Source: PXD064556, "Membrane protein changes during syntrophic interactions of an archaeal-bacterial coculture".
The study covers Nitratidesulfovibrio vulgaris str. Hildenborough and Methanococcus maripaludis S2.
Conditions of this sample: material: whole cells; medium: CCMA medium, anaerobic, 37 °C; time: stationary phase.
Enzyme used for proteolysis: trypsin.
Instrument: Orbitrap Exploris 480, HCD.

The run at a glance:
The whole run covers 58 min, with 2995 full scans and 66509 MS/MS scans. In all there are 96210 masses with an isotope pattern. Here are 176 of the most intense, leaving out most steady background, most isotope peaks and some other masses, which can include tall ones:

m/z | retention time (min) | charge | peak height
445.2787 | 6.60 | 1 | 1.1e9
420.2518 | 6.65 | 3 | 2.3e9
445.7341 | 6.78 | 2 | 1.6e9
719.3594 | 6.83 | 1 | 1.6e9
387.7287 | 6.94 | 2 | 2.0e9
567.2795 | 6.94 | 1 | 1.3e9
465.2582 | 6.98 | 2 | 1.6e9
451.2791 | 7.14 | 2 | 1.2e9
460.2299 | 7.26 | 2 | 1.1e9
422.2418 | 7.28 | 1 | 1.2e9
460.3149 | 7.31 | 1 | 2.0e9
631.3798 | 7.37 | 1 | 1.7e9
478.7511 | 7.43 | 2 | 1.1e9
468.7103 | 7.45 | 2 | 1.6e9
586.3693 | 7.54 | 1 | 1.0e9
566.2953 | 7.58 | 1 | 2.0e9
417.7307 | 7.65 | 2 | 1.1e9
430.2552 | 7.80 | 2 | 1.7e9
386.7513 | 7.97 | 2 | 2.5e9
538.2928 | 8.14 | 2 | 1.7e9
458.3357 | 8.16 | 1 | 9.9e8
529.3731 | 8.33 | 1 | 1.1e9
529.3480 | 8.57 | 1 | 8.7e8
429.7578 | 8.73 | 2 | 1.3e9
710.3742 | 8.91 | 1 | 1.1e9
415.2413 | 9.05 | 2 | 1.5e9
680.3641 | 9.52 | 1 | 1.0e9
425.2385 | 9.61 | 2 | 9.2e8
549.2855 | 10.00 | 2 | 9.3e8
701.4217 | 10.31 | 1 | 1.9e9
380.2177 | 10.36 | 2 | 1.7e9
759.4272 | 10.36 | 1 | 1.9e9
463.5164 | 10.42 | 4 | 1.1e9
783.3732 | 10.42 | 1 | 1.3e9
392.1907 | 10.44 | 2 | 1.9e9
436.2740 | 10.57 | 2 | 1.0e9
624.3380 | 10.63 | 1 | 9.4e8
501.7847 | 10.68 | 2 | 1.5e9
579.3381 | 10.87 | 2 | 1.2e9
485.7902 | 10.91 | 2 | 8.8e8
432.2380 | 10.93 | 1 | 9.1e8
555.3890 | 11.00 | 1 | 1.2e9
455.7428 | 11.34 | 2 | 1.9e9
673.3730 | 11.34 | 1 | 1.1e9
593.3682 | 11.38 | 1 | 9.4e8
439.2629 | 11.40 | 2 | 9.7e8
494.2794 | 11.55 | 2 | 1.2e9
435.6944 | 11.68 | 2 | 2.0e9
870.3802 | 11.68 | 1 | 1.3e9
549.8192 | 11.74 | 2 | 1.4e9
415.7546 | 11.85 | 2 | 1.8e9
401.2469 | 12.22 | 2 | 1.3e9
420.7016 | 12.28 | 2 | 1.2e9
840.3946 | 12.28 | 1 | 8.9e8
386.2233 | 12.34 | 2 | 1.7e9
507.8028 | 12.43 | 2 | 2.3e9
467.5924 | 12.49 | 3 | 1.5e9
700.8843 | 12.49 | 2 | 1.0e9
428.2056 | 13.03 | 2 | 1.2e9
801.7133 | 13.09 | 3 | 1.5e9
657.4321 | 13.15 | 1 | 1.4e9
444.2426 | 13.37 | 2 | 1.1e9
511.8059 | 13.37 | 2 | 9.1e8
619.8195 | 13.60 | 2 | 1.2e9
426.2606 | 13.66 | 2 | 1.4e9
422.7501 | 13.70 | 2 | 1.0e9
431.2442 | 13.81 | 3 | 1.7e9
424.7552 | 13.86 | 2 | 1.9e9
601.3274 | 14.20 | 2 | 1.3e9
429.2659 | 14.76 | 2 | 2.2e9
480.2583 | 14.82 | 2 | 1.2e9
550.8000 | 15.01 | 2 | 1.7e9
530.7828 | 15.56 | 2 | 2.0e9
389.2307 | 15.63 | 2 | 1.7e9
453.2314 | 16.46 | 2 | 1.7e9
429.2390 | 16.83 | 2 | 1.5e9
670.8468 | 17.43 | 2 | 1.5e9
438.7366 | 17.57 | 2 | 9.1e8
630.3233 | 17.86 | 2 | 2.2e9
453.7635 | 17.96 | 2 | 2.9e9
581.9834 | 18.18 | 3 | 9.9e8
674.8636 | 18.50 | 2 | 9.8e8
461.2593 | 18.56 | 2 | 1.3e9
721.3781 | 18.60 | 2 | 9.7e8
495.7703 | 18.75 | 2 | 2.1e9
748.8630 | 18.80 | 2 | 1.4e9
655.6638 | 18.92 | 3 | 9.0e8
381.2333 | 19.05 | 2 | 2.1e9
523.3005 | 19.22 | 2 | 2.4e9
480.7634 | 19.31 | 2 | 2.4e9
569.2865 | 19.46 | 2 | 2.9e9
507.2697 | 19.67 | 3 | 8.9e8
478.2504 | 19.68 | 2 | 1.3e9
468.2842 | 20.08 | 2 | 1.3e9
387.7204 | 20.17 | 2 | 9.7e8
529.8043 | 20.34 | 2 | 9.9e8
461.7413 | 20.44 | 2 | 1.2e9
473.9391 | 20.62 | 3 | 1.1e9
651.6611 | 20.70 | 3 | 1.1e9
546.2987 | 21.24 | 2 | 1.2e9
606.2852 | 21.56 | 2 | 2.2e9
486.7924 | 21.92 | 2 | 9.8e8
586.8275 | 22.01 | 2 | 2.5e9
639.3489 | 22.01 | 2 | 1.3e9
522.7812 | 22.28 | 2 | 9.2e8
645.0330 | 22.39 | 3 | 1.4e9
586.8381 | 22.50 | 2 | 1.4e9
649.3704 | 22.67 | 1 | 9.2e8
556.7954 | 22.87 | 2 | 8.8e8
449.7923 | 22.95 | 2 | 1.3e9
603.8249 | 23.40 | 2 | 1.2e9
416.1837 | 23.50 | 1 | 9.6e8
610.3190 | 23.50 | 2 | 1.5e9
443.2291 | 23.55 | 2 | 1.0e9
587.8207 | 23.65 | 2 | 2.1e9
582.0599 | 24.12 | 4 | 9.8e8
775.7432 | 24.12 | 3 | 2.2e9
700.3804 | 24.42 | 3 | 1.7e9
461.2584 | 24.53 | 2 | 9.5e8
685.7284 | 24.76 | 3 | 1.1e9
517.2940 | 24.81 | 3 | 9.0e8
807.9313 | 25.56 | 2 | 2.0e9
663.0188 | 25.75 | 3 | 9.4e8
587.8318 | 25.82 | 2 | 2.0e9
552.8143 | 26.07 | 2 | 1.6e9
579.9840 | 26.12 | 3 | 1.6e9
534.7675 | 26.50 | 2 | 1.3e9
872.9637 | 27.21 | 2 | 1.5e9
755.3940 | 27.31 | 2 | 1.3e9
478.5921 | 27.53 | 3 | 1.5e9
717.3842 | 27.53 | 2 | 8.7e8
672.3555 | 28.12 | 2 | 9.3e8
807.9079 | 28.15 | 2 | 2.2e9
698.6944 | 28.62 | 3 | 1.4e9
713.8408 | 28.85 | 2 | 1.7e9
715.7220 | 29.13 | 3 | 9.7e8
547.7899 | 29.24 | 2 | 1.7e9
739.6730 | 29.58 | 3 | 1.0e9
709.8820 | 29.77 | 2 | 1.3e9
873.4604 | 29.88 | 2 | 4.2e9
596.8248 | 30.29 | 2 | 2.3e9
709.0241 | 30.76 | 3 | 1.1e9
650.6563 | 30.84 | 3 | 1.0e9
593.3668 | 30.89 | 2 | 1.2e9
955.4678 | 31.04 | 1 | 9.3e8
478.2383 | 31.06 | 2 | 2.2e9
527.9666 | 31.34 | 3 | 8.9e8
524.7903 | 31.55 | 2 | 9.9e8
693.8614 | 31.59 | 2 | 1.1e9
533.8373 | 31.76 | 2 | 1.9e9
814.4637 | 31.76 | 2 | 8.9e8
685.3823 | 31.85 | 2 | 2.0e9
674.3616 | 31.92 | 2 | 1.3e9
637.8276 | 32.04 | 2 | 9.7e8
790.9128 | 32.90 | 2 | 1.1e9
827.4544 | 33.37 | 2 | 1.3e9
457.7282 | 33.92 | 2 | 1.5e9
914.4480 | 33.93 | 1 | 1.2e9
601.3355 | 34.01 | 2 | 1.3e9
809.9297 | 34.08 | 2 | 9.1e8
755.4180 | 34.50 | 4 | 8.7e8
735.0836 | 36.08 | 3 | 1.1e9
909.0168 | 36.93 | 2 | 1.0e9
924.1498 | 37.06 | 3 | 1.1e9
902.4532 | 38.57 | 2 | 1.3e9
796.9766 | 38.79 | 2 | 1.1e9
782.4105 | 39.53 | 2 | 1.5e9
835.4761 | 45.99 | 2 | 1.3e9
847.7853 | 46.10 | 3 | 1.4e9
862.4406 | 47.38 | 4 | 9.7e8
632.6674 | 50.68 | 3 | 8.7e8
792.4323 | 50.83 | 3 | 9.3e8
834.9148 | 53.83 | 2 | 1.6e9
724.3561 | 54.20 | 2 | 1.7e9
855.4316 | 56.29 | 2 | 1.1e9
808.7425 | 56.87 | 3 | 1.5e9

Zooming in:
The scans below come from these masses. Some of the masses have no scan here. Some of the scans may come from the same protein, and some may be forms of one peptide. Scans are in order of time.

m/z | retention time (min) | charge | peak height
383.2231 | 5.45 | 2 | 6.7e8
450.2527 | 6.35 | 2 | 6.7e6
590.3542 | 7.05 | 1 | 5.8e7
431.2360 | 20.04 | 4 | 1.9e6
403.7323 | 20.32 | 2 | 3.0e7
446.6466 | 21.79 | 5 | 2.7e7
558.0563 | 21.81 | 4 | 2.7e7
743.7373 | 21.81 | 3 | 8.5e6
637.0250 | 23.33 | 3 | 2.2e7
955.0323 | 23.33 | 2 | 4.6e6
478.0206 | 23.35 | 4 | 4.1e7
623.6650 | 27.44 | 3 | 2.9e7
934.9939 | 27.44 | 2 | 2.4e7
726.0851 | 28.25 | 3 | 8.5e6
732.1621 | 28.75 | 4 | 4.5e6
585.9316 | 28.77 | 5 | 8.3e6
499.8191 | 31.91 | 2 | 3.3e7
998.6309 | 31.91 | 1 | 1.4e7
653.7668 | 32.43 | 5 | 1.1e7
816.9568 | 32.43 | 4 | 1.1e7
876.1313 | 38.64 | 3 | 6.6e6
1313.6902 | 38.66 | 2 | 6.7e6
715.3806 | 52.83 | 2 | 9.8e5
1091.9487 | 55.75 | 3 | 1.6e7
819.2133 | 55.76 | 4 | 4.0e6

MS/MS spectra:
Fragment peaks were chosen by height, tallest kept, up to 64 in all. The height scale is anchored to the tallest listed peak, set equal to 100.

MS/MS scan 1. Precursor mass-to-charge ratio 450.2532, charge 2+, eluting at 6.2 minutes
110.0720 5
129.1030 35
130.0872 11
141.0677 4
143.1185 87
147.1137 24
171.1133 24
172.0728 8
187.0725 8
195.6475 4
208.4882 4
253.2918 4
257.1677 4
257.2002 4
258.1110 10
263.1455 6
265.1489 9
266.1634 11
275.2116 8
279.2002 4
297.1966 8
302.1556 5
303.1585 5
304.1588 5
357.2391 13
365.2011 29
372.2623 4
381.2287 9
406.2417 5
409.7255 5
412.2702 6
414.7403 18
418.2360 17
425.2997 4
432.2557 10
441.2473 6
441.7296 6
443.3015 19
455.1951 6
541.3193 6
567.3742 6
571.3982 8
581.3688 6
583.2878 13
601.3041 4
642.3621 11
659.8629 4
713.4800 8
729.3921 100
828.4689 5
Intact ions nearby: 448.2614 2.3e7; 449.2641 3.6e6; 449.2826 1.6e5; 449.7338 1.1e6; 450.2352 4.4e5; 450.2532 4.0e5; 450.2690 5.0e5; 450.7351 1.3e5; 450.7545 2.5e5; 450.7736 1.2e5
Ion assignments: 110.0720 is Imm-H | 129.1030 is y1-H2O | 130.0872 is y1-NH3 | 143.1185 is a2 | 147.1137 is y1 | 171.1133 is b2 | 257.2002 is y2-H2O | 266.1634 is int. HK | 275.2116 is y2 | 365.2011 is y6^2 | 412.2702 is y3 | 414.7403 is y7^2 | 441.2473 is precursor-H2O^2 | 441.7296 is precursor-NH3^2 | 455.1951 is int. STEH | 541.3193 is y4 | 642.3621 is y5 | 729.3921 is y6 | 828.4689 is y7
Possible peptides:
- AVSTEHKK (99%)

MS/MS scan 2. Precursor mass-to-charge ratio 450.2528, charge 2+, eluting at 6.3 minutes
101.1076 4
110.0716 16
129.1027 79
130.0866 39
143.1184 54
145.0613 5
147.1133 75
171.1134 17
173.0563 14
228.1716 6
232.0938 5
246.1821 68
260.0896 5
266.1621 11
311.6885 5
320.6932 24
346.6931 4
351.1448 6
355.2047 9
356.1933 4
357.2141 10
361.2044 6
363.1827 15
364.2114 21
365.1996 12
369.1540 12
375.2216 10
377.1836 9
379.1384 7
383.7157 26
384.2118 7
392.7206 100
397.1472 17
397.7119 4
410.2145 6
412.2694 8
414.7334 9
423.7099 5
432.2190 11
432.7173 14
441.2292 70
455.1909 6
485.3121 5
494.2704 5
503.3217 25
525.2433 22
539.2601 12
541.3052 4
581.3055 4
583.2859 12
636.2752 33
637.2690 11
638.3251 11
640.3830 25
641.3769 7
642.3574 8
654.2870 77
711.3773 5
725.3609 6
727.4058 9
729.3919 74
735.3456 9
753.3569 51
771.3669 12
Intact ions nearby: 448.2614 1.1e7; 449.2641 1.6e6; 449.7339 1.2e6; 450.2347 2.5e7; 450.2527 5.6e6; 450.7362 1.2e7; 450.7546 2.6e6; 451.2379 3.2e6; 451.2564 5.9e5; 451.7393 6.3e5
Same precursor as scan 1 and at about the same time. The peaks in common include that scan's b2, y1, y3, y5, y6, y6^2 and y7^2.
Ion assignments: 101.1076 is Imm-K | 110.0716 is Imm-H | 129.1027 is y1-H2O | 130.0866 is y1-NH3 | 143.1184 is a2 | 147.1133 is y1 | 171.1134 is b2 | 356.1933 is y6-H2O^2 | 365.1996 is y6^2 | 412.2694 is y3 | 414.7334 is y7^2 | 455.1909 is int. STEH | 642.3574 is y5 | 711.3773 is y6-H2O | 729.3919 is y6
Possible peptides:
- AVSTEHKK (99%)
Probable second peptide in the scan: DGSHKEVK, charge 2, m/z 450.23; its peaks: 173.0563 is b2 | 246.1821 is y2 | 260.0896 is b3 | 397.1472 is b4 | 503.3217 is y4 | 525.2433 is b5 | 640.3830 is y5 | 654.2870 is b6 | 753.3569 is b7

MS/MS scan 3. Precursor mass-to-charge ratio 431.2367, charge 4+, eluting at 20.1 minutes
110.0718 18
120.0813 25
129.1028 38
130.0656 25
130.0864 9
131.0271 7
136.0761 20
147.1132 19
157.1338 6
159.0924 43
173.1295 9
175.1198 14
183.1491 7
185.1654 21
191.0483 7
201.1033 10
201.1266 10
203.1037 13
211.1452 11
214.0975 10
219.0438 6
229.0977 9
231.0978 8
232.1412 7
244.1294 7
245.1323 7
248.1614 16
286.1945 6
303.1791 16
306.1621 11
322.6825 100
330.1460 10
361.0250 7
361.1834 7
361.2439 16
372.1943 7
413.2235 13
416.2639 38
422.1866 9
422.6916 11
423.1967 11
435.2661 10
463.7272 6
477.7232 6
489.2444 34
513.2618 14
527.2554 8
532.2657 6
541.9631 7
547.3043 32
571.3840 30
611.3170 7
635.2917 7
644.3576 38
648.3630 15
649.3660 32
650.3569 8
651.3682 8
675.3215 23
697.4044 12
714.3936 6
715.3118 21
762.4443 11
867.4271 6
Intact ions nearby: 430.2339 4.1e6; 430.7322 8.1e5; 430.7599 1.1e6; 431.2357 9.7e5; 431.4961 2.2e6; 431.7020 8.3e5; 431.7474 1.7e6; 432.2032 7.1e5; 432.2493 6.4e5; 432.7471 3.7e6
Ion assignments: none made
Possible peptides: none found

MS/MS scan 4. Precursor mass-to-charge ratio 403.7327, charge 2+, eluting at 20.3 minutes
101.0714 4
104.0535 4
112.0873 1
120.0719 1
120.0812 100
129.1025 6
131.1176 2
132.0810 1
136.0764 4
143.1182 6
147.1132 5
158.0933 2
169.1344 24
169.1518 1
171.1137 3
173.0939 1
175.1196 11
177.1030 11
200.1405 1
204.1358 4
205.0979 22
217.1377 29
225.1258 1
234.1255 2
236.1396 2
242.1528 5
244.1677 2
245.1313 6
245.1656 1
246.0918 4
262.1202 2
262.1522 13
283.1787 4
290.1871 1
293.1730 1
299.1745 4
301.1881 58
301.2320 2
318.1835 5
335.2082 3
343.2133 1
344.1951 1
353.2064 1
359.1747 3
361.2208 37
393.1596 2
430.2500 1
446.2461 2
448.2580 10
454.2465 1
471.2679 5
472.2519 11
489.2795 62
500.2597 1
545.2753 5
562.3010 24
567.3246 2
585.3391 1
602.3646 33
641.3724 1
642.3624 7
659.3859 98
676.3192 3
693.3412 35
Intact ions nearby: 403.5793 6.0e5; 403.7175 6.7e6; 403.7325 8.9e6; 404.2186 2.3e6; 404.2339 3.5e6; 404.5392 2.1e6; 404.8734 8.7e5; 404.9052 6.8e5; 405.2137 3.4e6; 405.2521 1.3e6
Ion assignments: 101.0714 is Imm-Q | 112.0873 is Imm-R-NH3 | 120.0812 is Imm-F | 143.1182 is int. GL-CO | 158.0933 is y1-NH3 | 171.1137 is int. GL | 175.1196 is y1 | 177.1030 is a2 | 205.0979 is b2 | 236.1396 is y4-H2O^2 | 242.1528 is int. LQ | 262.1522 is y2 | 290.1871 is a3 | 293.1730 is y5-NH3^2 | 299.1745 is int. GLQ | 318.1835 is b3 | 343.2133 is y3-H2O | 344.1951 is y3-NH3 | 361.2208 is y3 | 446.2461 is b4 | 471.2679 is y4-H2O | 472.2519 is y4-NH3 | 489.2795 is y4 | 585.3391 is y5-NH3 | 602.3646 is y5 | 641.3724 is y6-H2O | 642.3624 is y6-NH3 | 659.3859 is y6
Possible peptides:
- FGLQVSR (99%)
Probable second peptide in the scan: IMNFPGK, charge 2, m/z 403.72; its peaks: 147.1132 is y1 | 204.1358 is y2 | 245.1313 is b2 | 301.1881 is y3 | 359.1747 is b3 | 448.2580 is y4 | 562.3010 is y5 | 693.3412 is y6

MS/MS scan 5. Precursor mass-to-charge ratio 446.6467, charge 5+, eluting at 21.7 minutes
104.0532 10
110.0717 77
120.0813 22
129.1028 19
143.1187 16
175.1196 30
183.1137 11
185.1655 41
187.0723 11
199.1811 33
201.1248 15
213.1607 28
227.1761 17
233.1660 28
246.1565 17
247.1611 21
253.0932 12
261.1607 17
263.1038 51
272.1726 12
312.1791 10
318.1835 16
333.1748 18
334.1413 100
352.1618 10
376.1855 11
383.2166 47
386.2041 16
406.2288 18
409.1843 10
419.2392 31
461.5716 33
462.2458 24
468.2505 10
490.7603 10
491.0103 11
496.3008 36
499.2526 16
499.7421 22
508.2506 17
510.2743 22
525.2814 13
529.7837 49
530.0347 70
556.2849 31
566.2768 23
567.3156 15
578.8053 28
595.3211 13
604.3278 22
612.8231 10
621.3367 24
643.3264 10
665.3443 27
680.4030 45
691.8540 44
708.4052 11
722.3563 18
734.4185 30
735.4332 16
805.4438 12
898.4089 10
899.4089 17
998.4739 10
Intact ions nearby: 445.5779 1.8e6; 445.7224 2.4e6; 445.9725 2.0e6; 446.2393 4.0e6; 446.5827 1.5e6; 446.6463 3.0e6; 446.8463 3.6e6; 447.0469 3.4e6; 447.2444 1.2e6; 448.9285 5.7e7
Ion assignments: 110.0717 is Imm-H | 143.1187 is a2 | 175.1196 is y1 | 312.1791 is y2 | 352.1618 is int. VDH | 383.2166 is y3 | 386.2041 is y10^3 | 409.1843 is int. GVDH | 461.5716 is y12^3 | 496.3008 is y4 | 510.2743 is y9^2 | 578.8053 is y10^2 | 621.3367 is b6 | 643.3264 is y11^2 | 691.8540 is y12^2 | 734.4185 is b7 | 805.4438 is y7
Possible peptides:
- LGVDHVILPEHDVATHLAHR (98%)

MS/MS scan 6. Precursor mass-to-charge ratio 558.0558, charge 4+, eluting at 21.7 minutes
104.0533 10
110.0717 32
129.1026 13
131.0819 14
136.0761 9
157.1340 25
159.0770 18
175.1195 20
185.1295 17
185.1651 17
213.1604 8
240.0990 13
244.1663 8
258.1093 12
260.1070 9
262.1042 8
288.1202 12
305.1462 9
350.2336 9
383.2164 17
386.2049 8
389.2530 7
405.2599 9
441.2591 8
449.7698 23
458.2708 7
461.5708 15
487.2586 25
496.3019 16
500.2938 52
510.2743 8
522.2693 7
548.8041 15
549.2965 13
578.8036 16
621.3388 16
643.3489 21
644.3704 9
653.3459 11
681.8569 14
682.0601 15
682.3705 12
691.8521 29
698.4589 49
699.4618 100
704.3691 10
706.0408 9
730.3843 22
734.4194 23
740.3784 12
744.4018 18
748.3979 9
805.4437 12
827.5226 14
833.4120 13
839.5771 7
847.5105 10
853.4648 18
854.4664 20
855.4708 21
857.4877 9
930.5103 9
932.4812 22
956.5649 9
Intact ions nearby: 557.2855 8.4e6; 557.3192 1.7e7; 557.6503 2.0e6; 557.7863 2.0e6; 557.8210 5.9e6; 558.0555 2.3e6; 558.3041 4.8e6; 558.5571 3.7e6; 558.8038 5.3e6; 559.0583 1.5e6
The same neutral mass as scan 5, at another charge and at about the same time. The peaks in common include that scan's y3, y4, y7, y9^2, y10^2, y10^3, y12^2 and y12^3.
Ion assignments: 110.0717 is Imm-H | 175.1195 is y1 | 383.2164 is y3 | 386.2049 is y10^3 | 461.5708 is y12^3 | 496.3019 is y4 | 510.2743 is y9^2 | 522.2693 is b5 | 578.8036 is y10^2 | 621.3388 is b6 | 691.8521 is y12^2 | 706.0408 is y19^3 | 734.4194 is b7 | 748.3979 is b14^2 | 805.4437 is y7 | 847.5105 is b8 | 854.4664 is y15^2
Possible peptides:
- LGVDHVILPEHDVATHLAHR (99%)

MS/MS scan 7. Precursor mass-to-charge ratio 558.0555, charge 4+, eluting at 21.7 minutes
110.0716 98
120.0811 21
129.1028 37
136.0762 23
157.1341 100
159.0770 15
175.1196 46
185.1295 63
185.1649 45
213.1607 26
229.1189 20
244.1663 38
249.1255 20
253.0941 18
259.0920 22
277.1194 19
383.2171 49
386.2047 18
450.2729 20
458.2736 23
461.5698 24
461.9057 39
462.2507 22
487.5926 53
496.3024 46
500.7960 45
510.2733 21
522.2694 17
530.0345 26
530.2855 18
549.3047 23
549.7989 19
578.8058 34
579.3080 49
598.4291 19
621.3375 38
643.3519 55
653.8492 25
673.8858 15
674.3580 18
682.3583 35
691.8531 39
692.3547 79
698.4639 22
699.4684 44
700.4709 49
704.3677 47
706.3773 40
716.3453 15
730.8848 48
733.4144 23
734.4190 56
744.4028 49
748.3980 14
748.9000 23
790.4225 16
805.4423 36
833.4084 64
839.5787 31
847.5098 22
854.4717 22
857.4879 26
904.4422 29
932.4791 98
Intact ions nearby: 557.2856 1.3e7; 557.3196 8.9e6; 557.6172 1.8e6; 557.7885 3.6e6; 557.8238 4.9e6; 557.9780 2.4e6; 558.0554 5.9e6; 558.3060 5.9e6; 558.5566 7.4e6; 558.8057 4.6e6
The same precursor as scan 6 and at about the same time. Shared peaks include that scan's y4, y7, y9^2, y10^2, y10^3, y12^2, y12^3 and y15^2.
Ion assignments: 110.0716 is Imm-H | 175.1196 is y1 | 383.2171 is y3 | 386.2047 is y10^3 | 461.5698 is y12^3 | 461.9057 is y12^3+i | 496.3024 is y4 | 510.2733 is y9^2 | 522.2694 is b5 | 578.8058 is y10^2 | 621.3375 is b6 | 691.8531 is y12^2 | 734.4190 is b7 | 748.3980 is b14^2 | 748.9000 is b14^2+i | 805.4423 is y7 | 847.5098 is b8 | 854.4717 is y15^2
Possible peptides:
- LGVDHVILPEHDVATHLAHR (98%)

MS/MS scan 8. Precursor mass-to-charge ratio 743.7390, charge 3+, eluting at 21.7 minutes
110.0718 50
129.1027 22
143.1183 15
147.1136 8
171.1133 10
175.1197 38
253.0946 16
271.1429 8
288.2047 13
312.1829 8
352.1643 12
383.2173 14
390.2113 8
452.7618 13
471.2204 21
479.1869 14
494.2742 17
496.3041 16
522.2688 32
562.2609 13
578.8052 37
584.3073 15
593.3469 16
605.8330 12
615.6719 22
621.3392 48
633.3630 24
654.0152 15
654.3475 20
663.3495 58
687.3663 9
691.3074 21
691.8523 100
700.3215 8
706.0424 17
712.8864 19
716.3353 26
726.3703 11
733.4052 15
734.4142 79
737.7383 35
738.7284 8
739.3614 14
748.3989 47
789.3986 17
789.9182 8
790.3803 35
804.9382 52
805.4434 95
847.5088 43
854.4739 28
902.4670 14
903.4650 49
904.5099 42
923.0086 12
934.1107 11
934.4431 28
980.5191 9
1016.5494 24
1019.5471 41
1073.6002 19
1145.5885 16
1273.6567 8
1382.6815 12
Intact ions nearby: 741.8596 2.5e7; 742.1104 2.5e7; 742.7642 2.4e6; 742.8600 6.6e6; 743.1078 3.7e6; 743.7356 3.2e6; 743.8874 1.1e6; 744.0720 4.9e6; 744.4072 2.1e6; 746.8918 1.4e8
The same neutral mass as scan 6, at another charge and at about the same time. The peaks in common include scan 6's y1, y3, y4, y7, y10^2, y12^2, y15^2 and y19^3.
Ion assignments: 110.0718 is Imm-H | 143.1183 is a2 | 171.1133 is b2 | 175.1197 is y1 | 253.0946 is int. DH | 312.1829 is y2 | 352.1643 is int. VDH | 383.2173 is y3 | 452.7618 is y8^2 | 494.2742 is a5 | 496.3041 is y4 | 522.2688 is b5 | 578.8052 is y10^2 | 593.3469 is a6 | 605.8330 is b11^2 | 621.3392 is b6 | 633.3630 is y5 | 654.0152 is y17^3 | 654.3475 is b12-H2O^2 | 663.3495 is b12^2 | 691.8523 is y12^2 | 706.0424 is y19^3 | 712.8864 is b13^2 | 734.4142 is b7 | 737.7383 is precursor-H2O^3 | 748.3989 is b14^2 | 789.9182 is b15-H2O^2 | 804.9382 is y14^2 | 805.4434 is y7 | 847.5088 is b8 | 854.4739 is y15^2 | 904.5099 is y8 | 923.0086 is y16^2 | 980.5191 is y17^2 | 1019.5471 is y9 | 1073.6002 is b10 | 1382.6815 is y12
Possible peptides:
- LGVDHVILPEHDVATHLAHR (99%)

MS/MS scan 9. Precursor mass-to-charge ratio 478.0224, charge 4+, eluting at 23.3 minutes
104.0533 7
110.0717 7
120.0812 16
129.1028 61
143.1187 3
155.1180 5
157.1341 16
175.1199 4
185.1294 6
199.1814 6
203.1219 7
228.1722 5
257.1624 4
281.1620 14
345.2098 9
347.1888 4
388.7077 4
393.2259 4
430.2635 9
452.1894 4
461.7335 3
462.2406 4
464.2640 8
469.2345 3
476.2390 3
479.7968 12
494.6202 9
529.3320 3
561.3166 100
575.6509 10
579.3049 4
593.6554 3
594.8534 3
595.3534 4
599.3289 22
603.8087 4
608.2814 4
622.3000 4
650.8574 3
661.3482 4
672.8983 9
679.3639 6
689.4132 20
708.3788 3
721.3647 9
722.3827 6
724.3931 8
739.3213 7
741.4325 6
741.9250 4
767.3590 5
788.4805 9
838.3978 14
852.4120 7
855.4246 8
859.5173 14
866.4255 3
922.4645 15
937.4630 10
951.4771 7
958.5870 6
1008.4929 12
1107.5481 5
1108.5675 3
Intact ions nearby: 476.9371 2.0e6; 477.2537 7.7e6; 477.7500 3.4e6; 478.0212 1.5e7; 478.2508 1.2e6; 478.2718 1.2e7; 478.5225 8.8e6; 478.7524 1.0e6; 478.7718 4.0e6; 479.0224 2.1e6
Ion assignments: 104.0533 is Imm-M | 110.0717 is Imm-H | 120.0812 is Imm-F | 157.1341 is a2 | 175.1199 is y1 | 185.1294 is b2 | 228.1722 is int. VK | 281.1620 is y5^2 | 345.2098 is y6^2 | 393.2259 is y3 | 430.2635 is y8^2 | 452.1894 is int. ANEH | 464.2640 is y4 | 476.2390 is b9^2 | 479.7968 is y9^2 | 494.6202 is y14^3 | 529.3320 is y10^2 | 561.3166 is y5 | 575.6509 is y16^3 | 594.8534 is y11^2 | 595.3534 is y11^2+i | 599.3289 is y17^3 | 622.3000 is b6 | 672.8983 is y13^2 | 689.4132 is y6 | 721.3647 is b7 | 741.4325 is y14^2 | 788.4805 is y7 | 852.4120 is b8 | 859.5173 is y8 | 951.4771 is b9 | 958.5870 is y9
Possible peptides:
- LANEHGVMVVAVKPAAFR (99%)

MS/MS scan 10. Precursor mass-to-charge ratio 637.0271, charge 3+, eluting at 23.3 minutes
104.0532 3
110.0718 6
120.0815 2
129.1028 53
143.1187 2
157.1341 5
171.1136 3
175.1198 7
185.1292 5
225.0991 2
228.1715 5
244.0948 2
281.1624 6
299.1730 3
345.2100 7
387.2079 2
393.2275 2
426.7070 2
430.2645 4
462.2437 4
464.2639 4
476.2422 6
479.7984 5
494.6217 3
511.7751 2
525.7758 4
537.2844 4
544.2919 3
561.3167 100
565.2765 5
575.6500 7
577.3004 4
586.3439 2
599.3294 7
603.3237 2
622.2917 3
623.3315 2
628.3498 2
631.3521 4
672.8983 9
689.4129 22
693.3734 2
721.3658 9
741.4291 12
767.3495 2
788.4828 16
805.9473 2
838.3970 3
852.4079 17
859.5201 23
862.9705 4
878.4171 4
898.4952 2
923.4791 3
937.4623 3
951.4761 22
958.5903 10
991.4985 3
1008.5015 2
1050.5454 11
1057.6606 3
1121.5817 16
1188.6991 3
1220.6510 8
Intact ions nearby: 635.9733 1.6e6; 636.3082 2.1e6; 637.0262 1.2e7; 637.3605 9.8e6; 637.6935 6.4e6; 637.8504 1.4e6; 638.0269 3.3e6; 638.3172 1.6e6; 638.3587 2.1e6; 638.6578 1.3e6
Same neutral mass as scan 9, in a different charge state and at about the same time. The peaks in common include that scan's y8, y8^2, y9, y9^2, y13^2, y14^2, y16^3 and y17^3.
Ion assignments: 104.0532 is Imm-M | 110.0718 is Imm-H | 120.0815 is Imm-F | 143.1187 is int. VA-CO | 157.1341 is a2 | 171.1136 is int. VA | 175.1198 is y1 | 185.1292 is b2 | 228.1715 is int. VK | 244.0948 is int. NE | 281.1624 is y5^2 | 299.1730 is b3 | 345.2100 is y6^2 | 387.2079 is int. GVMV | 393.2275 is y3 | 426.7070 is b8^2 | 430.2645 is y8^2 | 464.2639 is y4 | 476.2422 is b9^2 | 479.7984 is y9^2 | 525.7758 is b10^2 | 537.2844 is a5 | 544.2919 is y5-NH3 | 561.3167 is y5 | 565.2765 is b5 | 575.6500 is y16^3 | 586.3439 is y11-NH3^2 | 599.3294 is y17^3 | 622.2917 is b6 | 631.3521 is precursor-NH3^3 | 672.8983 is y13^2 | 689.4129 is y6 | 693.3734 is a7 | 721.3658 is b7 | 741.4291 is y14^2 | 788.4828 is y7 | 805.9473 is y15^2 | 852.4079 is b8 | 859.5201 is y8 | 862.9705 is y16^2 | 898.4952 is y17^2 | 923.4791 is a9 | 951.4761 is b9 | 958.5903 is y9 | 1050.5454 is b10 | 1057.6606 is y10 | 1121.5817 is b11 | 1188.6991 is y11 | 1220.6510 is b12
Possible peptides:
- LANEHGVMVVAVKPAAFR (99%)

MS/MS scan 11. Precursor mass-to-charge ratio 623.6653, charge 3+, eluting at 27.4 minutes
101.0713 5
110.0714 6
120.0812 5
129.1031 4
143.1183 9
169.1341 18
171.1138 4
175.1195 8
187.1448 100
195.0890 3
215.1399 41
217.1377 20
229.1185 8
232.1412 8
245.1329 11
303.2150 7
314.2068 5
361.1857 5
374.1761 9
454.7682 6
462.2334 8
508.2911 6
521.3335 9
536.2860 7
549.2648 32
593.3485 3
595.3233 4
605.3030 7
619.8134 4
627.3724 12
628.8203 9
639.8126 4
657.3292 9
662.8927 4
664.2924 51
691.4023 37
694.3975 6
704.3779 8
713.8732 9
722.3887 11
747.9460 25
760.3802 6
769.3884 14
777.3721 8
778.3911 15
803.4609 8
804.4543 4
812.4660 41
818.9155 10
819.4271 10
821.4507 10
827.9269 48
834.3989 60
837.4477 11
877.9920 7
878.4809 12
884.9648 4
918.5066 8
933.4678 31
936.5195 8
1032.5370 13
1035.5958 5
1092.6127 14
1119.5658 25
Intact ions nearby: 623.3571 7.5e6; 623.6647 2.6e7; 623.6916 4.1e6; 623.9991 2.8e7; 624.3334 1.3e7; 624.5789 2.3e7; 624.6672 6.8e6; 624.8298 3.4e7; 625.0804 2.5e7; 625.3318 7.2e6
Ion assignments: 110.0714 is Imm-H | 143.1183 is int. LG-CO | 171.1138 is int. LG | 175.1195 is y1 | 187.1448 is a2 | 195.0890 is int. GH | 215.1399 is b2 | 229.1185 is int. VE | 232.1412 is y2 | 314.2068 is b3 | 361.1857 is y3 | 462.2334 is y4 | 549.2648 is y5 | 619.8134 is y12-H2O^2 | 628.8203 is y12^2 | 657.3292 is y13^2 | 664.2924 is y6 | 704.3779 is b14^2 | 713.8732 is y14^2 | 769.3884 is y15-H2O^2 | 777.3721 is y7 | 778.3911 is y15^2 | 818.9155 is y16-H2O^2 | 819.4271 is b16^2 | 827.9269 is y16^2 | 834.3989 is y8 | 837.4477 is b8 | 918.5066 is b9-H2O | 933.4678 is y9 | 936.5195 is b9 | 1032.5370 is y10 | 1035.5958 is b10 | 1092.6127 is b11 | 1119.5658 is y11
Possible peptides:
- TLVELGHSVVGIDSTEGR (99%)

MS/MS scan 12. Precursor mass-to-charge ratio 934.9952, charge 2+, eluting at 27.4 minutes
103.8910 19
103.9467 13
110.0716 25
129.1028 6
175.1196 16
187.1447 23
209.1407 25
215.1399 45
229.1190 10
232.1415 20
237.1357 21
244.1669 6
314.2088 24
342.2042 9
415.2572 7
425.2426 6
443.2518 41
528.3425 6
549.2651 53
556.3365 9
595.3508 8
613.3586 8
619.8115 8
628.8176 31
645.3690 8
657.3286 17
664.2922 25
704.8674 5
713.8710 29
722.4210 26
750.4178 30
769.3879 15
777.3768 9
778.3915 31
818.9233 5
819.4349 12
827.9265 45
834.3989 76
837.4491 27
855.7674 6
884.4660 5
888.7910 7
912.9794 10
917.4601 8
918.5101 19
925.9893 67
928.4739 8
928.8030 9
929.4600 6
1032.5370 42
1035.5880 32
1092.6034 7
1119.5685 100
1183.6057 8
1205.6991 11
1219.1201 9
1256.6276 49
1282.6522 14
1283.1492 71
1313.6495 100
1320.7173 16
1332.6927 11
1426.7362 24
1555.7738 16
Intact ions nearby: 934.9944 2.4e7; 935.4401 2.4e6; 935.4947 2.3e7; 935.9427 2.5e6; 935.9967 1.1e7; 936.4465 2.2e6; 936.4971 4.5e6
Same neutral mass as scan 11, at another charge and at about the same time. Recurring here: that scan's y8, y10, y11, y12^2, y13^2, y14^2, y15^2 and y16^2.
Ion assignments: 110.0716 is Imm-H | 175.1196 is y1 | 187.1447 is a2 | 215.1399 is b2 | 229.1190 is int. VE | 232.1415 is y2 | 314.2088 is b3 | 342.2042 is int. LVE | 415.2572 is a4 | 425.2426 is b4-H2O | 443.2518 is b4 | 528.3425 is a5 | 549.2651 is y5 | 556.3365 is b5 | 595.3508 is b6-H2O | 613.3586 is b6 | 619.8115 is y12-H2O^2 | 628.8176 is y12^2 | 657.3286 is y13^2 | 664.2922 is y6 | 704.8674 is y14-H2O^2 | 713.8710 is y14^2 | 722.4210 is a7 | 750.4178 is b7 | 769.3879 is y15-H2O^2 | 777.3768 is y7 | 778.3915 is y15^2 | 818.9233 is y16-H2O^2 | 827.9265 is y16^2 | 834.3989 is y8 | 837.4491 is b8 | 884.4660 is y17^2 | 918.5101 is b9-H2O | 925.9893 is precursor-H2O^2 | 1032.5370 is y10 | 1035.5880 is b10 | 1092.6034 is b11 | 1119.5685 is y11 | 1205.6991 is b12 | 1256.6276 is y12 | 1313.6495 is y13 | 1320.7173 is b13 | 1426.7362 is y14 | 1555.7738 is y15
Possible peptides:
- TLVELGHSVVGIDSTEGR (99%)

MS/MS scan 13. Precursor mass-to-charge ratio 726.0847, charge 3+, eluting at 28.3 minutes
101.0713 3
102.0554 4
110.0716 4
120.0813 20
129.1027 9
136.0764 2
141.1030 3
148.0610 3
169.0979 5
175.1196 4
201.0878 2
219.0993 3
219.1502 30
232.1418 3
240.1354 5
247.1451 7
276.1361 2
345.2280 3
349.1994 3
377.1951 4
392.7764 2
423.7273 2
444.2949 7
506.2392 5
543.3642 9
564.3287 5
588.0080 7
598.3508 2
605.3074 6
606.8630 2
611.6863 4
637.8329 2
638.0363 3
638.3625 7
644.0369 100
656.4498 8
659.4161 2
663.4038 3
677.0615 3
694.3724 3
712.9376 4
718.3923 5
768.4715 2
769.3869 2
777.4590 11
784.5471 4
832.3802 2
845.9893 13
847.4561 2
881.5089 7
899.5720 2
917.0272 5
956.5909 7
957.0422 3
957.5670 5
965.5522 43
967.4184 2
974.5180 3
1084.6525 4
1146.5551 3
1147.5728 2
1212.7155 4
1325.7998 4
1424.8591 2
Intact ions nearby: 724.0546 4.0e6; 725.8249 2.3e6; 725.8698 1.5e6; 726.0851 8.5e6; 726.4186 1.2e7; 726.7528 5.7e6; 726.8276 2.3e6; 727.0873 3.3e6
Ion assignments: 101.0713 is Imm-Q | 102.0554 is Imm-E | 110.0716 is Imm-H | 120.0813 is Imm-F | 141.1030 is int. PA-CO | 169.0979 is int. PA | 175.1196 is y1 | 219.1502 is a2 | 232.1418 is y2 | 240.1354 is int. PAA | 247.1451 is b2 | 345.2280 is y3 | 377.1951 is int. PAAH | 392.7764 is y7^2 | 444.2949 is y4 | 506.2392 is int. PAAHE | 543.3642 is y5 | 598.3508 is y11-NH3^2 | 605.3074 is int. PAAHEV | 606.8630 is y11^2 | 611.6863 is y17^3 | 644.0369 is y18^3 | 656.4498 is y6 | 663.4038 is y12^2 | 677.0615 is y19^3 | 712.9376 is y13^2 | 777.4590 is y14^2 | 784.5471 is y7 | 845.9893 is y15^2 | 881.5089 is y16^2 | 899.5720 is y8 | 917.0272 is y17^2 | 956.5909 is y9 | 957.0422 is y18-NH3^2 | 965.5522 is y18^2 | 1084.6525 is y10 | 1212.7155 is y11 | 1325.7998 is y12 | 1424.8591 is y13
Possible peptides:
- FVPAAHEVLQQGDKLVVIGR (99%)

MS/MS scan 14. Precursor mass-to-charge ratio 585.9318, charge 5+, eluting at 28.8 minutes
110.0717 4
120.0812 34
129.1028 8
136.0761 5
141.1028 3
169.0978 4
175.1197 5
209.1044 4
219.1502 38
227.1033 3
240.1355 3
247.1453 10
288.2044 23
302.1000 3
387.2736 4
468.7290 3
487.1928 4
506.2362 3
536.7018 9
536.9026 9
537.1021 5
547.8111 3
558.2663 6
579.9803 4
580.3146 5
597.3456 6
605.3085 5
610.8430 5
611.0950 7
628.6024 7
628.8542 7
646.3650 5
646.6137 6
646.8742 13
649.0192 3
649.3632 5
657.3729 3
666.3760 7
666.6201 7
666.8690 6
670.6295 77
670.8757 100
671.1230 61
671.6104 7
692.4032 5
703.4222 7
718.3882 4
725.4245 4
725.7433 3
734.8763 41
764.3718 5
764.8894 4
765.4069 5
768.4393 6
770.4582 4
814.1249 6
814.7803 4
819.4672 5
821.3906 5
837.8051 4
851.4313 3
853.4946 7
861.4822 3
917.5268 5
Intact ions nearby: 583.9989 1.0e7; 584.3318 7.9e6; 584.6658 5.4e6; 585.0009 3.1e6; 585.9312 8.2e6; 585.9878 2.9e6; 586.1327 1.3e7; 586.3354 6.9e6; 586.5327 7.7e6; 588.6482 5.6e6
Compared with scan 13, the neutral mass is about 749.39 Da heavier. The peaks in common include that scan's b2 and y1. Shifted by that mass, divided by the ion's charge: that scan's y17^3 to 861.4822 (y23^3 here).
Ion assignments: 110.0717 is Imm-H | 120.0812 is Imm-F | 175.1197 is y1 | 219.1502 is a2 | 240.1355 is int. PAA | 247.1453 is b2 | 288.2044 is y2 | 387.2736 is y3 | 506.2362 is int. PAAHE | 536.7018 is y24^5 | 536.9026 is y24^5+i | 537.1021 is y24^5+2i | 547.8111 is y9^2 | 597.3456 is y10^2 | 605.3085 is int. PAAHEV | 646.8742 is y11^2 | 692.4032 is y18^3 | 703.4222 is y12^2 | 725.4245 is y19^3 | 768.4393 is y20^3 | 814.1249 is y21^3 | 837.8051 is y22^3 | 853.4946 is y15^2 | 861.4822 is y23^3 | 917.5268 is y16^2
Possible peptides:
- FVPAAHEVLQQGDKLVVIGRHEDVLR (99%)

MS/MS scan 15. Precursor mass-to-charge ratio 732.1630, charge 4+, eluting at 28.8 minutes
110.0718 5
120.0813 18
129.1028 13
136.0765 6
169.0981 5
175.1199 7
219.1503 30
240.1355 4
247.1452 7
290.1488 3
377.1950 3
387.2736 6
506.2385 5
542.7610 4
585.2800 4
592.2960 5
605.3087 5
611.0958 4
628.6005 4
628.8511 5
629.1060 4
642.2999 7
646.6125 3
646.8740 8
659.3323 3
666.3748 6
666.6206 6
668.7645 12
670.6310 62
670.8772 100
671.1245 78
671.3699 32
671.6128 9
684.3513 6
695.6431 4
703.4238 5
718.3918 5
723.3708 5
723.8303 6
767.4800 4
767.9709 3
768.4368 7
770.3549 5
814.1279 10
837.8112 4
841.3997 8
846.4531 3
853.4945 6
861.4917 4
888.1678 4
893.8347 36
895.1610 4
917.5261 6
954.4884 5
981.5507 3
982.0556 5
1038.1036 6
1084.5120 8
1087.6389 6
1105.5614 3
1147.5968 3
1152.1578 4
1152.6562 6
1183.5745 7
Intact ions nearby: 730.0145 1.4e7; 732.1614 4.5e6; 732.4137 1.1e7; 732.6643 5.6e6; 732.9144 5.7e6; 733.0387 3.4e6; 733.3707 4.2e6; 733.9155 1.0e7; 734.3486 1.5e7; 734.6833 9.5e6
Same neutral mass as scan 14, at another charge and at about the same time. Recurring here: that scan's y11^2, y12^2, y15^2, y16^2, y20^3, y21^3, y22^3 and y23^3.
Ion assignments: 110.0718 is Imm-H | 120.0813 is Imm-F | 175.1199 is y1 | 219.1503 is a2 | 240.1355 is int. PAA | 247.1452 is b2 | 377.1950 is int. PAAH | 387.2736 is y3 | 506.2385 is int. PAAHE | 605.3087 is int. PAAHEV | 646.8740 is y11^2 | 670.6310 is y24^4 | 670.8772 is y24^4+i | 671.1245 is y24^4+2i | 671.3699 is y24^4+3i | 703.4238 is y12^2 | 767.4800 is y13^2 | 768.4368 is y20^3 | 814.1279 is y21^3 | 837.8112 is y22^3 | 853.4945 is y15^2 | 861.4917 is y23^3 | 893.8347 is y24^3 | 917.5261 is y16^2 | 981.5507 is y17^2 | 982.0556 is y17^2+i | 1038.1036 is y18^2 | 1087.6389 is y19^2 | 1152.1578 is y20^2 | 1152.6562 is y20^2+i
Possible peptides:
- FVPAAHEVLQQGDKLVVIGRHEDVLR (99%)

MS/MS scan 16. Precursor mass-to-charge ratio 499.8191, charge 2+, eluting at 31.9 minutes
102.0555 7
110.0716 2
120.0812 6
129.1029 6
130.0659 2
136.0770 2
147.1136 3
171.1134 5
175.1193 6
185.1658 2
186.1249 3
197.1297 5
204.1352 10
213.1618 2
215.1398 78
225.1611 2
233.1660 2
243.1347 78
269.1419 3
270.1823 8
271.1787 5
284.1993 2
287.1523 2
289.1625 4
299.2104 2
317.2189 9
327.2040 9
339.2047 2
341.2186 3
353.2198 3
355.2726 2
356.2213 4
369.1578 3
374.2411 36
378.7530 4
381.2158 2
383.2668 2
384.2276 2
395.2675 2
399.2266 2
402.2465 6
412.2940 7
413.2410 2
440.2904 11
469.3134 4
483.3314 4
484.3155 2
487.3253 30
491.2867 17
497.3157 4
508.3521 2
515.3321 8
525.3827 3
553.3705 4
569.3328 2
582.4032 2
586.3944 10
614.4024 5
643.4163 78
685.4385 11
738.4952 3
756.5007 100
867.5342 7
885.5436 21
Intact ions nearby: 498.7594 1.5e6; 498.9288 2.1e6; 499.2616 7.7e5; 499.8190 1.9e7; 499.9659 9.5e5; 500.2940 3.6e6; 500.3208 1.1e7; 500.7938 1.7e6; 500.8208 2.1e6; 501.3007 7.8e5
Ion assignments: 102.0555 is Imm-E | 129.1029 is y1-H2O | 147.1136 is y1 | 171.1134 is int. IG | 185.1658 is int. VI-CO | 186.1249 is y2-H2O | 204.1352 is y2 | 213.1618 is int. VI | 215.1398 is a2 | 243.1347 is b2 | 270.1823 is int. IGV | 284.1993 is int. IGL | 299.2104 is y3-H2O | 317.2189 is y3 | 327.2040 is int. GVIG | 341.2186 is int. IGLG | 356.2213 is b3 | 374.2411 is y4 | 378.7530 is y8^2 | 383.2668 is int. IGVI | 399.2266 is int. EIGV | 413.2410 is b4 | 487.3253 is y5 | 586.3944 is y6 | 643.4163 is y7 | 756.5007 is y8 | 867.5342 is y9-H2O | 885.5436 is y9
Possible peptides:
- LEIGVIGLGK (99%)

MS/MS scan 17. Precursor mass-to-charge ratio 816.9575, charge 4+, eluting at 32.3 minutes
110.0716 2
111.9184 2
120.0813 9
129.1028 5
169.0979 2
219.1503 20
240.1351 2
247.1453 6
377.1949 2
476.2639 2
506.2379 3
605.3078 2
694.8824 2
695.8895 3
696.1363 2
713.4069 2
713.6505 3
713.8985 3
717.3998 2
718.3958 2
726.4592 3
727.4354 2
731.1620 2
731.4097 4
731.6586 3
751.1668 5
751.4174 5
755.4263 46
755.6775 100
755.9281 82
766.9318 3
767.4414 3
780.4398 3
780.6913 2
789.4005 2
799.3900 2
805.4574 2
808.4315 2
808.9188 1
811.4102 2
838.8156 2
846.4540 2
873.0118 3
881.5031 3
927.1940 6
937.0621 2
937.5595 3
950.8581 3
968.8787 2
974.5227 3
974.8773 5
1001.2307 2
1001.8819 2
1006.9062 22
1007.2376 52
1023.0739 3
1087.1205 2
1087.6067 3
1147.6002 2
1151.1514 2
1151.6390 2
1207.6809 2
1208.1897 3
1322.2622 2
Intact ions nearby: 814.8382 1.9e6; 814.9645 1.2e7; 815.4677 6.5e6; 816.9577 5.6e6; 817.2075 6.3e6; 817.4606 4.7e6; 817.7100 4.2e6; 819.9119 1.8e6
Compared with scan 15, the neutral mass is about 339.18 Da heavier. Recurring here: that scan's b2. Shifted by that mass, divided by the ion's charge: scan 15's y3 to 726.4592 (y6 here), y12^2 to 873.0118 (y15^2 here), y13^2 to 937.0621 (y16^2 here), y15^2 to 1023.0739 (y18^2 here), y16^2 to 1087.1205 (y19^2 here).
Ion assignments: 110.0716 is Imm-H | 120.0813 is Imm-F | 219.1503 is a2 | 240.1351 is int. PAA | 247.1453 is b2 | 377.1949 is int. PAAH | 506.2379 is int. PAAHE | 605.3078 is b6-H2O | 717.3998 is y12^2 | 726.4592 is y6 | 731.1620 is y26^4 | 731.4097 is y26^4+i | 731.6586 is y26^4+2i | 755.4263 is y27^4 | 755.6775 is y27^4+i | 755.9281 is y27^4+2i | 766.9318 is y13^2 | 805.4574 is y21^3 | 808.4315 is b15-H2O^2 | 808.9188 is b15-NH3^2 | 873.0118 is y15^2 | 881.5031 is y23^3 | 927.1940 is y24^3 | 937.0621 is y16^2 | 937.5595 is y16^2+i | 950.8581 is y25^3 | 974.5227 is y26^3 | 1006.9062 is y27^3 | 1007.2376 is y27^3+i | 1023.0739 is y18^2 | 1087.1205 is y19^2 | 1151.1514 is y20^2 | 1207.6809 is y21^2 | 1208.1897 is y21^2+i
Possible peptides:
- FVPAAHEVLQQGDKLVVIGRHEDVLRLEP (99%)

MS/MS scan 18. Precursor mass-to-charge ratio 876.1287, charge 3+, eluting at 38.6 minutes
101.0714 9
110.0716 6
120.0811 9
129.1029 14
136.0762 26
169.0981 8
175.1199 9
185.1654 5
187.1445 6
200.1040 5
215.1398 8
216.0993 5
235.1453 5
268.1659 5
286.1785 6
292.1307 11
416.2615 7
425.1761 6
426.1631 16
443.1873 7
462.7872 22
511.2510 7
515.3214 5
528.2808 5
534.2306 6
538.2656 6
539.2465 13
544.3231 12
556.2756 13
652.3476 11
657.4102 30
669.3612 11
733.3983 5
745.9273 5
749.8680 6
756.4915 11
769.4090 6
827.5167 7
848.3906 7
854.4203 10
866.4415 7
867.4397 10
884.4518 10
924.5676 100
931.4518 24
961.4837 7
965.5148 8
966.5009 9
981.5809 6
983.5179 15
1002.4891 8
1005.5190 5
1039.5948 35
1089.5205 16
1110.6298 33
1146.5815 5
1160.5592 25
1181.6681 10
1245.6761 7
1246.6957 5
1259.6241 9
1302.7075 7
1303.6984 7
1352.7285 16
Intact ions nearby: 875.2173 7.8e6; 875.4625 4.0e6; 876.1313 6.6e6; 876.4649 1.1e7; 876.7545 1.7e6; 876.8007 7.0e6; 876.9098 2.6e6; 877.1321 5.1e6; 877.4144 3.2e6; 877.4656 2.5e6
Ion assignments: 101.0714 is a1 | 136.0762 is Imm-Y | 169.0981 is int. PA | 175.1199 is y1 | 200.1040 is b2 | 216.0993 is int. SQ | 268.1659 is int. PAV | 292.1307 is int. YQ | 416.2615 is y3 | 425.1761 is b4-H2O | 426.1631 is b4-NH3 | 443.1873 is b4 | 462.7872 is y8^2 | 528.2808 is a5 | 538.2656 is b5-H2O | 539.2465 is b5-NH3 | 544.3231 is y4 | 556.2756 is b5 | 657.4102 is y5 | 669.3612 is b6 | 827.5167 is y7 | 866.4415 is b8-H2O | 884.4518 is b8 | 924.5676 is y8 | 965.5148 is b9-H2O | 966.5009 is b9-NH3 | 983.5179 is b9 | 1039.5948 is y9 | 1110.6298 is y10 | 1146.5815 is b10 | 1181.6681 is y11 | 1352.7285 is y13
Possible peptides:
- QAQDILSQVYQGNAADPAVLQQLR (99%)

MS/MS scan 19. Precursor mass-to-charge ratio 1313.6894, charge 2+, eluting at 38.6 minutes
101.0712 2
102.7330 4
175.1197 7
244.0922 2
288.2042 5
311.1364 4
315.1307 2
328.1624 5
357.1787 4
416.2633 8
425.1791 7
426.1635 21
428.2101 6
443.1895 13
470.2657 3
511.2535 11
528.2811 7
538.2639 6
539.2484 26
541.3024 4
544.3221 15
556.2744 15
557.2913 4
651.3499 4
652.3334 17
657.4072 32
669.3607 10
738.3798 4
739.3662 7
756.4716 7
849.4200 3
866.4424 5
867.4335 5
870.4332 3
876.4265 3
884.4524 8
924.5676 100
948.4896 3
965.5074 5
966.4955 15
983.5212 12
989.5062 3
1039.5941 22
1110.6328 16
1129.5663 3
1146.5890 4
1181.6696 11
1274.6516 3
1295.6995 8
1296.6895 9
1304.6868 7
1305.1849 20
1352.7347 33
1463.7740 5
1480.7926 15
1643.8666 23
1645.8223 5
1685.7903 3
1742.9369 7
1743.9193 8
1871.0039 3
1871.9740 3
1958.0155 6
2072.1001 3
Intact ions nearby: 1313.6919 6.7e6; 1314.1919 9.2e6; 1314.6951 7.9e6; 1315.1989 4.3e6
Same neutral mass as scan 18, at another charge and at about the same time. Recurring here: scan 18's y3, y4, y5, y8, y9, y10, y11 and y13.
Ion assignments: 101.0712 is a1 | 175.1197 is y1 | 244.0922 is int. QD | 288.2042 is y2 | 311.1364 is b3-NH3 | 315.1307 is int. AQD | 328.1624 is b3 | 357.1787 is int. QDI | 416.2633 is y3 | 425.1791 is b4-H2O | 426.1635 is b4-NH3 | 443.1895 is b4 | 470.2657 is int. QDIL | 528.2811 is a5 | 538.2639 is b5-H2O | 539.2484 is b5-NH3 | 544.3221 is y4 | 556.2744 is b5 | 651.3499 is b6-H2O | 652.3334 is b6-NH3 | 657.4072 is y5 | 669.3607 is b6 | 738.3798 is b7-H2O | 739.3662 is b7-NH3 | 756.4716 is y6 | 866.4424 is b8-H2O | 884.4524 is b8 | 924.5676 is y8 | 965.5074 is b9-H2O | 966.4955 is b9-NH3 | 983.5212 is b9 | 1039.5941 is y9 | 1110.6328 is y10 | 1129.5663 is b10-NH3 | 1146.5890 is b10 | 1181.6696 is y11 | 1274.6516 is b11 | 1304.6868 is precursor-H2O^2 | 1305.1849 is precursor-NH3^2 | 1352.7347 is y13 | 1463.7740 is y14-NH3 | 1480.7926 is y14 | 1643.8666 is y15 | 1685.7903 is b16-NH3 | 1742.9369 is y16 | 1958.0155 is y18
Possible peptides:
- QAQDILSQVYQGNAADPAVLQQLR (99%)

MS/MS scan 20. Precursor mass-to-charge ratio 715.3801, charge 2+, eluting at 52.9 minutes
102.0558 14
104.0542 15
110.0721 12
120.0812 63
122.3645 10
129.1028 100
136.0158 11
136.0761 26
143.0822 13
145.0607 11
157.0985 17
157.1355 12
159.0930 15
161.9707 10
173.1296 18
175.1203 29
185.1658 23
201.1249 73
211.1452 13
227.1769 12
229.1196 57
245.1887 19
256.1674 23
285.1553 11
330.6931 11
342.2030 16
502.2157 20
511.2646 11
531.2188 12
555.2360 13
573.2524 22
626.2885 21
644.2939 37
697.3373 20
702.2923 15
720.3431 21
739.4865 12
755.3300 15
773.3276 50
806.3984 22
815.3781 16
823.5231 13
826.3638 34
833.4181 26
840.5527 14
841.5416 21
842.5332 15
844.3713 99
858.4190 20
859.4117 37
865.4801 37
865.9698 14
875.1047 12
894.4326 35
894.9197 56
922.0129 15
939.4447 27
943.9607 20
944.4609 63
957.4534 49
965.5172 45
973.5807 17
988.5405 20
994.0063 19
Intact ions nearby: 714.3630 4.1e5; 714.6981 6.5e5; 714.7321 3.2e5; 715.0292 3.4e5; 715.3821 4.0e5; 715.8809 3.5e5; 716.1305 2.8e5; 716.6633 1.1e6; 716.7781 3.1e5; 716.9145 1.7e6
Ion assignments: none made
Possible peptides: none found

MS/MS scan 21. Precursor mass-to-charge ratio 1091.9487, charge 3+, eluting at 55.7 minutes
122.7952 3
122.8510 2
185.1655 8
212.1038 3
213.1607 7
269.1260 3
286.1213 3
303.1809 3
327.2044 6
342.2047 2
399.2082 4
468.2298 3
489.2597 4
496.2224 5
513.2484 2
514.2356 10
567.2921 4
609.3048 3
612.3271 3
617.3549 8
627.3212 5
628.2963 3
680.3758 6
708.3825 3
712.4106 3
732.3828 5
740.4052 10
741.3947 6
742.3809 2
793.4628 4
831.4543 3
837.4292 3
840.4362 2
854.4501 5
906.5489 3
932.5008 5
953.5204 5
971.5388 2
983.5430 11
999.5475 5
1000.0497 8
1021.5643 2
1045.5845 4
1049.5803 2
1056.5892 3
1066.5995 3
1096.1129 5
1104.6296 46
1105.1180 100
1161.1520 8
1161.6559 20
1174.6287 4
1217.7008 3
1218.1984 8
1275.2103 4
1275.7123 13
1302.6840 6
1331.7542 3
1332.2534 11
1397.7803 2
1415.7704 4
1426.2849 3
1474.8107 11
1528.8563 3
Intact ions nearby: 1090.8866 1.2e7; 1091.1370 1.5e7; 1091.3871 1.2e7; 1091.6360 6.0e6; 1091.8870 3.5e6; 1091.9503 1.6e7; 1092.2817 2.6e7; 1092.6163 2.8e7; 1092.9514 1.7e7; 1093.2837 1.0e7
Ion assignments: 185.1655 is a2 | 213.1607 is b2 | 269.1260 is int. NPG | 286.1213 is int. PGM | 303.1809 is y3 | 327.2044 is b3 | 342.2047 is int. LDL | 399.2082 is int. PGML | 489.2597 is y4 | 514.2356 is int. PGMLD | 612.3271 is b6 | 617.3549 is y5 | 627.3212 is int. PGMLDL | 708.3825 is y12^2 | 732.3828 is y6 | 831.4543 is y7 | 840.4362 is b8 | 932.5008 is y8 | 953.5204 is b9 | 999.5475 is y19^2 | 1000.0497 is y19^2+i | 1045.5845 is y9 | 1049.5803 is b10-NH3 | 1066.5995 is b10 | 1096.1129 is y21-NH3^2 | 1161.1520 is y22^2 | 1161.6559 is y22^2+i | 1174.6287 is y10 | 1217.7008 is y23^2 | 1218.1984 is y23^2+i | 1275.2103 is y24^2 | 1302.6840 is y11 | 1331.7542 is y25^2 | 1415.7704 is y12 | 1528.8563 is y13
Possible peptides:
- LVNPGMLDLLPLGGGGQILLQELTVDKWAGR (99%)

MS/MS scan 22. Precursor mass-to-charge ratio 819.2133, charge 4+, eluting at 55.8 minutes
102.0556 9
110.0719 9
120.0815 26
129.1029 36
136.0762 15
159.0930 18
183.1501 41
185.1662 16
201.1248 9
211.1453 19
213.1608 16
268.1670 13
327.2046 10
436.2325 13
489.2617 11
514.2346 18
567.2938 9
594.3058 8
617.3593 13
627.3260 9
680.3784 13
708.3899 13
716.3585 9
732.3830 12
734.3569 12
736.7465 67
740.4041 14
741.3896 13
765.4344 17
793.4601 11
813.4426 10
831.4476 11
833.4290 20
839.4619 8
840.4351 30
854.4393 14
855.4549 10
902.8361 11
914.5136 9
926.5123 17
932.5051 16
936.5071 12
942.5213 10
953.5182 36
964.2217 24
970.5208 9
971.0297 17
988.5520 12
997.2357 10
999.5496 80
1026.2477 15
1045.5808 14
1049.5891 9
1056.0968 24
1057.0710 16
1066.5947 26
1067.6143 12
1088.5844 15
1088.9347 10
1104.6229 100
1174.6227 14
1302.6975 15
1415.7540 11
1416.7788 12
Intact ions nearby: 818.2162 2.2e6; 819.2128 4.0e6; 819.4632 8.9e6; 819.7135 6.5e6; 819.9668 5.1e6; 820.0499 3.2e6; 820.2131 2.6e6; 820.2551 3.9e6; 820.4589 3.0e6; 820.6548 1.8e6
The same neutral mass as scan 21, at another charge and at about the same time. Shared peaks include that scan's y7, y8, y9, y10, y11, y12, y12^2 and y19^2.
Ion assignments: 102.0556 is Imm-E | 159.0930 is Imm-W | 183.1501 is int. LP-CO | 185.1662 is a2 | 201.1248 is int. TV | 211.1453 is int. LP | 213.1608 is b2 | 268.1670 is int. PLG | 327.2046 is b3 | 489.2617 is y4 | 514.2346 is int. PGMLD | 594.3058 is b6-H2O | 617.3593 is y5 | 708.3899 is y12^2 | 732.3830 is y6 | 736.7465 is y21^3 | 813.4426 is y7-H2O | 831.4476 is y7 | 840.4351 is b8 | 932.5051 is y8 | 936.5071 is b9-NH3 | 942.5213 is y17^2 | 953.5182 is b9 | 971.0297 is y18^2 | 999.5496 is y19^2 | 1045.5808 is y9 | 1049.5891 is b10-NH3 | 1056.0968 is y20^2 | 1066.5947 is b10 | 1104.6229 is y21^2 | 1174.6227 is y10 | 1302.6975 is y11 | 1415.7540 is y12 | 1416.7788 is y27-H2O^2
Possible peptides:
- LVNPGMLDLLPLGGGGQILLQELTVDKWAGR (99%)

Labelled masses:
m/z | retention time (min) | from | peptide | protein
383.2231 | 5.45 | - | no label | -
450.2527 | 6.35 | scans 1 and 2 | AVSTEHKK | Potassium uptake protein TrkA, putative (Q72F06)
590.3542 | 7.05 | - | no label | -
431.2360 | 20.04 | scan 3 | no label | -
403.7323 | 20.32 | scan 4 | FGLQVSR | Potassium uptake protein TrkA, putative (Q72F06)
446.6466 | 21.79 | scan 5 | LGVDHVILPEHDVATHLAHR | Potassium uptake protein TrkA, putative (Q72F06)
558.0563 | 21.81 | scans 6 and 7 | LGVDHVILPEHDVATHLAHR | Potassium uptake protein TrkA, putative (Q72F06)
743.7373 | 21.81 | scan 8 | LGVDHVILPEHDVATHLAHR | Potassium uptake protein TrkA, putative (Q72F06)
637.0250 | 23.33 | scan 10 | LANEHGVMVVAVKPAAFR | Potassium uptake protein TrkA, putative (Q72F06)
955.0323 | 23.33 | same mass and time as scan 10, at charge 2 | LANEHGVMVVAVKPAAFR | Potassium uptake protein TrkA, putative (Q72F06)
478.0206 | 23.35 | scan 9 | LANEHGVMVVAVKPAAFR | Potassium uptake protein TrkA, putative (Q72F06)
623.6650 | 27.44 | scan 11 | TLVELGHSVVGIDSTEGR | Potassium uptake protein TrkA, putative (Q72F06)
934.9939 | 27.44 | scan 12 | TLVELGHSVVGIDSTEGR | Potassium uptake protein TrkA, putative (Q72F06)
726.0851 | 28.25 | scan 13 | FVPAAHEVLQQGDKLVVIGR | Potassium uptake protein TrkA, putative (Q72F06)
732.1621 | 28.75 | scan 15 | FVPAAHEVLQQGDKLVVIGRHEDVLR | Potassium uptake protein TrkA, putative (Q72F06)
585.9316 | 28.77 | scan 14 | FVPAAHEVLQQGDKLVVIGRHEDVLR | Potassium uptake protein TrkA, putative (Q72F06)
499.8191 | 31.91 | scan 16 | LEIGVIGLGK | Potassium uptake protein TrkA, putative (Q72F06)
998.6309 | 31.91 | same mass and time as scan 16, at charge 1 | LEIGVIGLGK | Potassium uptake protein TrkA, putative (Q72F06)
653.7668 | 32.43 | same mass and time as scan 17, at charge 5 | FVPAAHEVLQQGDKLVVIGRHEDVLRLEP | Potassium uptake protein TrkA, putative (Q72F06)
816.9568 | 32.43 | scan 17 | FVPAAHEVLQQGDKLVVIGRHEDVLRLEP | Potassium uptake protein TrkA, putative (Q72F06)
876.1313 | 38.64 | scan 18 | QAQDILSQVYQGNAADPAVLQQLR | Potassium uptake protein TrkA, putative (Q72F06)
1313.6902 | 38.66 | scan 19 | QAQDILSQVYQGNAADPAVLQQLR | Potassium uptake protein TrkA, putative (Q72F06)
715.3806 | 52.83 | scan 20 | no label | -
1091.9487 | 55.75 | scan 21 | LVNPGMLDLLPLGGGGQILLQELTVDKWAGR | Potassium uptake protein TrkA, putative (Q72F06)
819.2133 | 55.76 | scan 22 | LVNPGMLDLLPLGGGGQILLQELTVDKWAGR | Potassium uptake protein TrkA, putative (Q72F06)

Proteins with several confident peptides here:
- Scans 1, 2, 4, 5, 6, 7, 8, 9, 10, 11, 12, 13, 14, 15, 16, 17, 18, 19, 21 and 22: 11 peptides of Potassium uptake protein TrkA, putative (DVU_0412, Q72F06, Nitratidesulfovibrio vulgaris). These scans cover residues 6-40, 43-66, 103-110, 115-165, 172-189 and 193-221 of its 221 residues.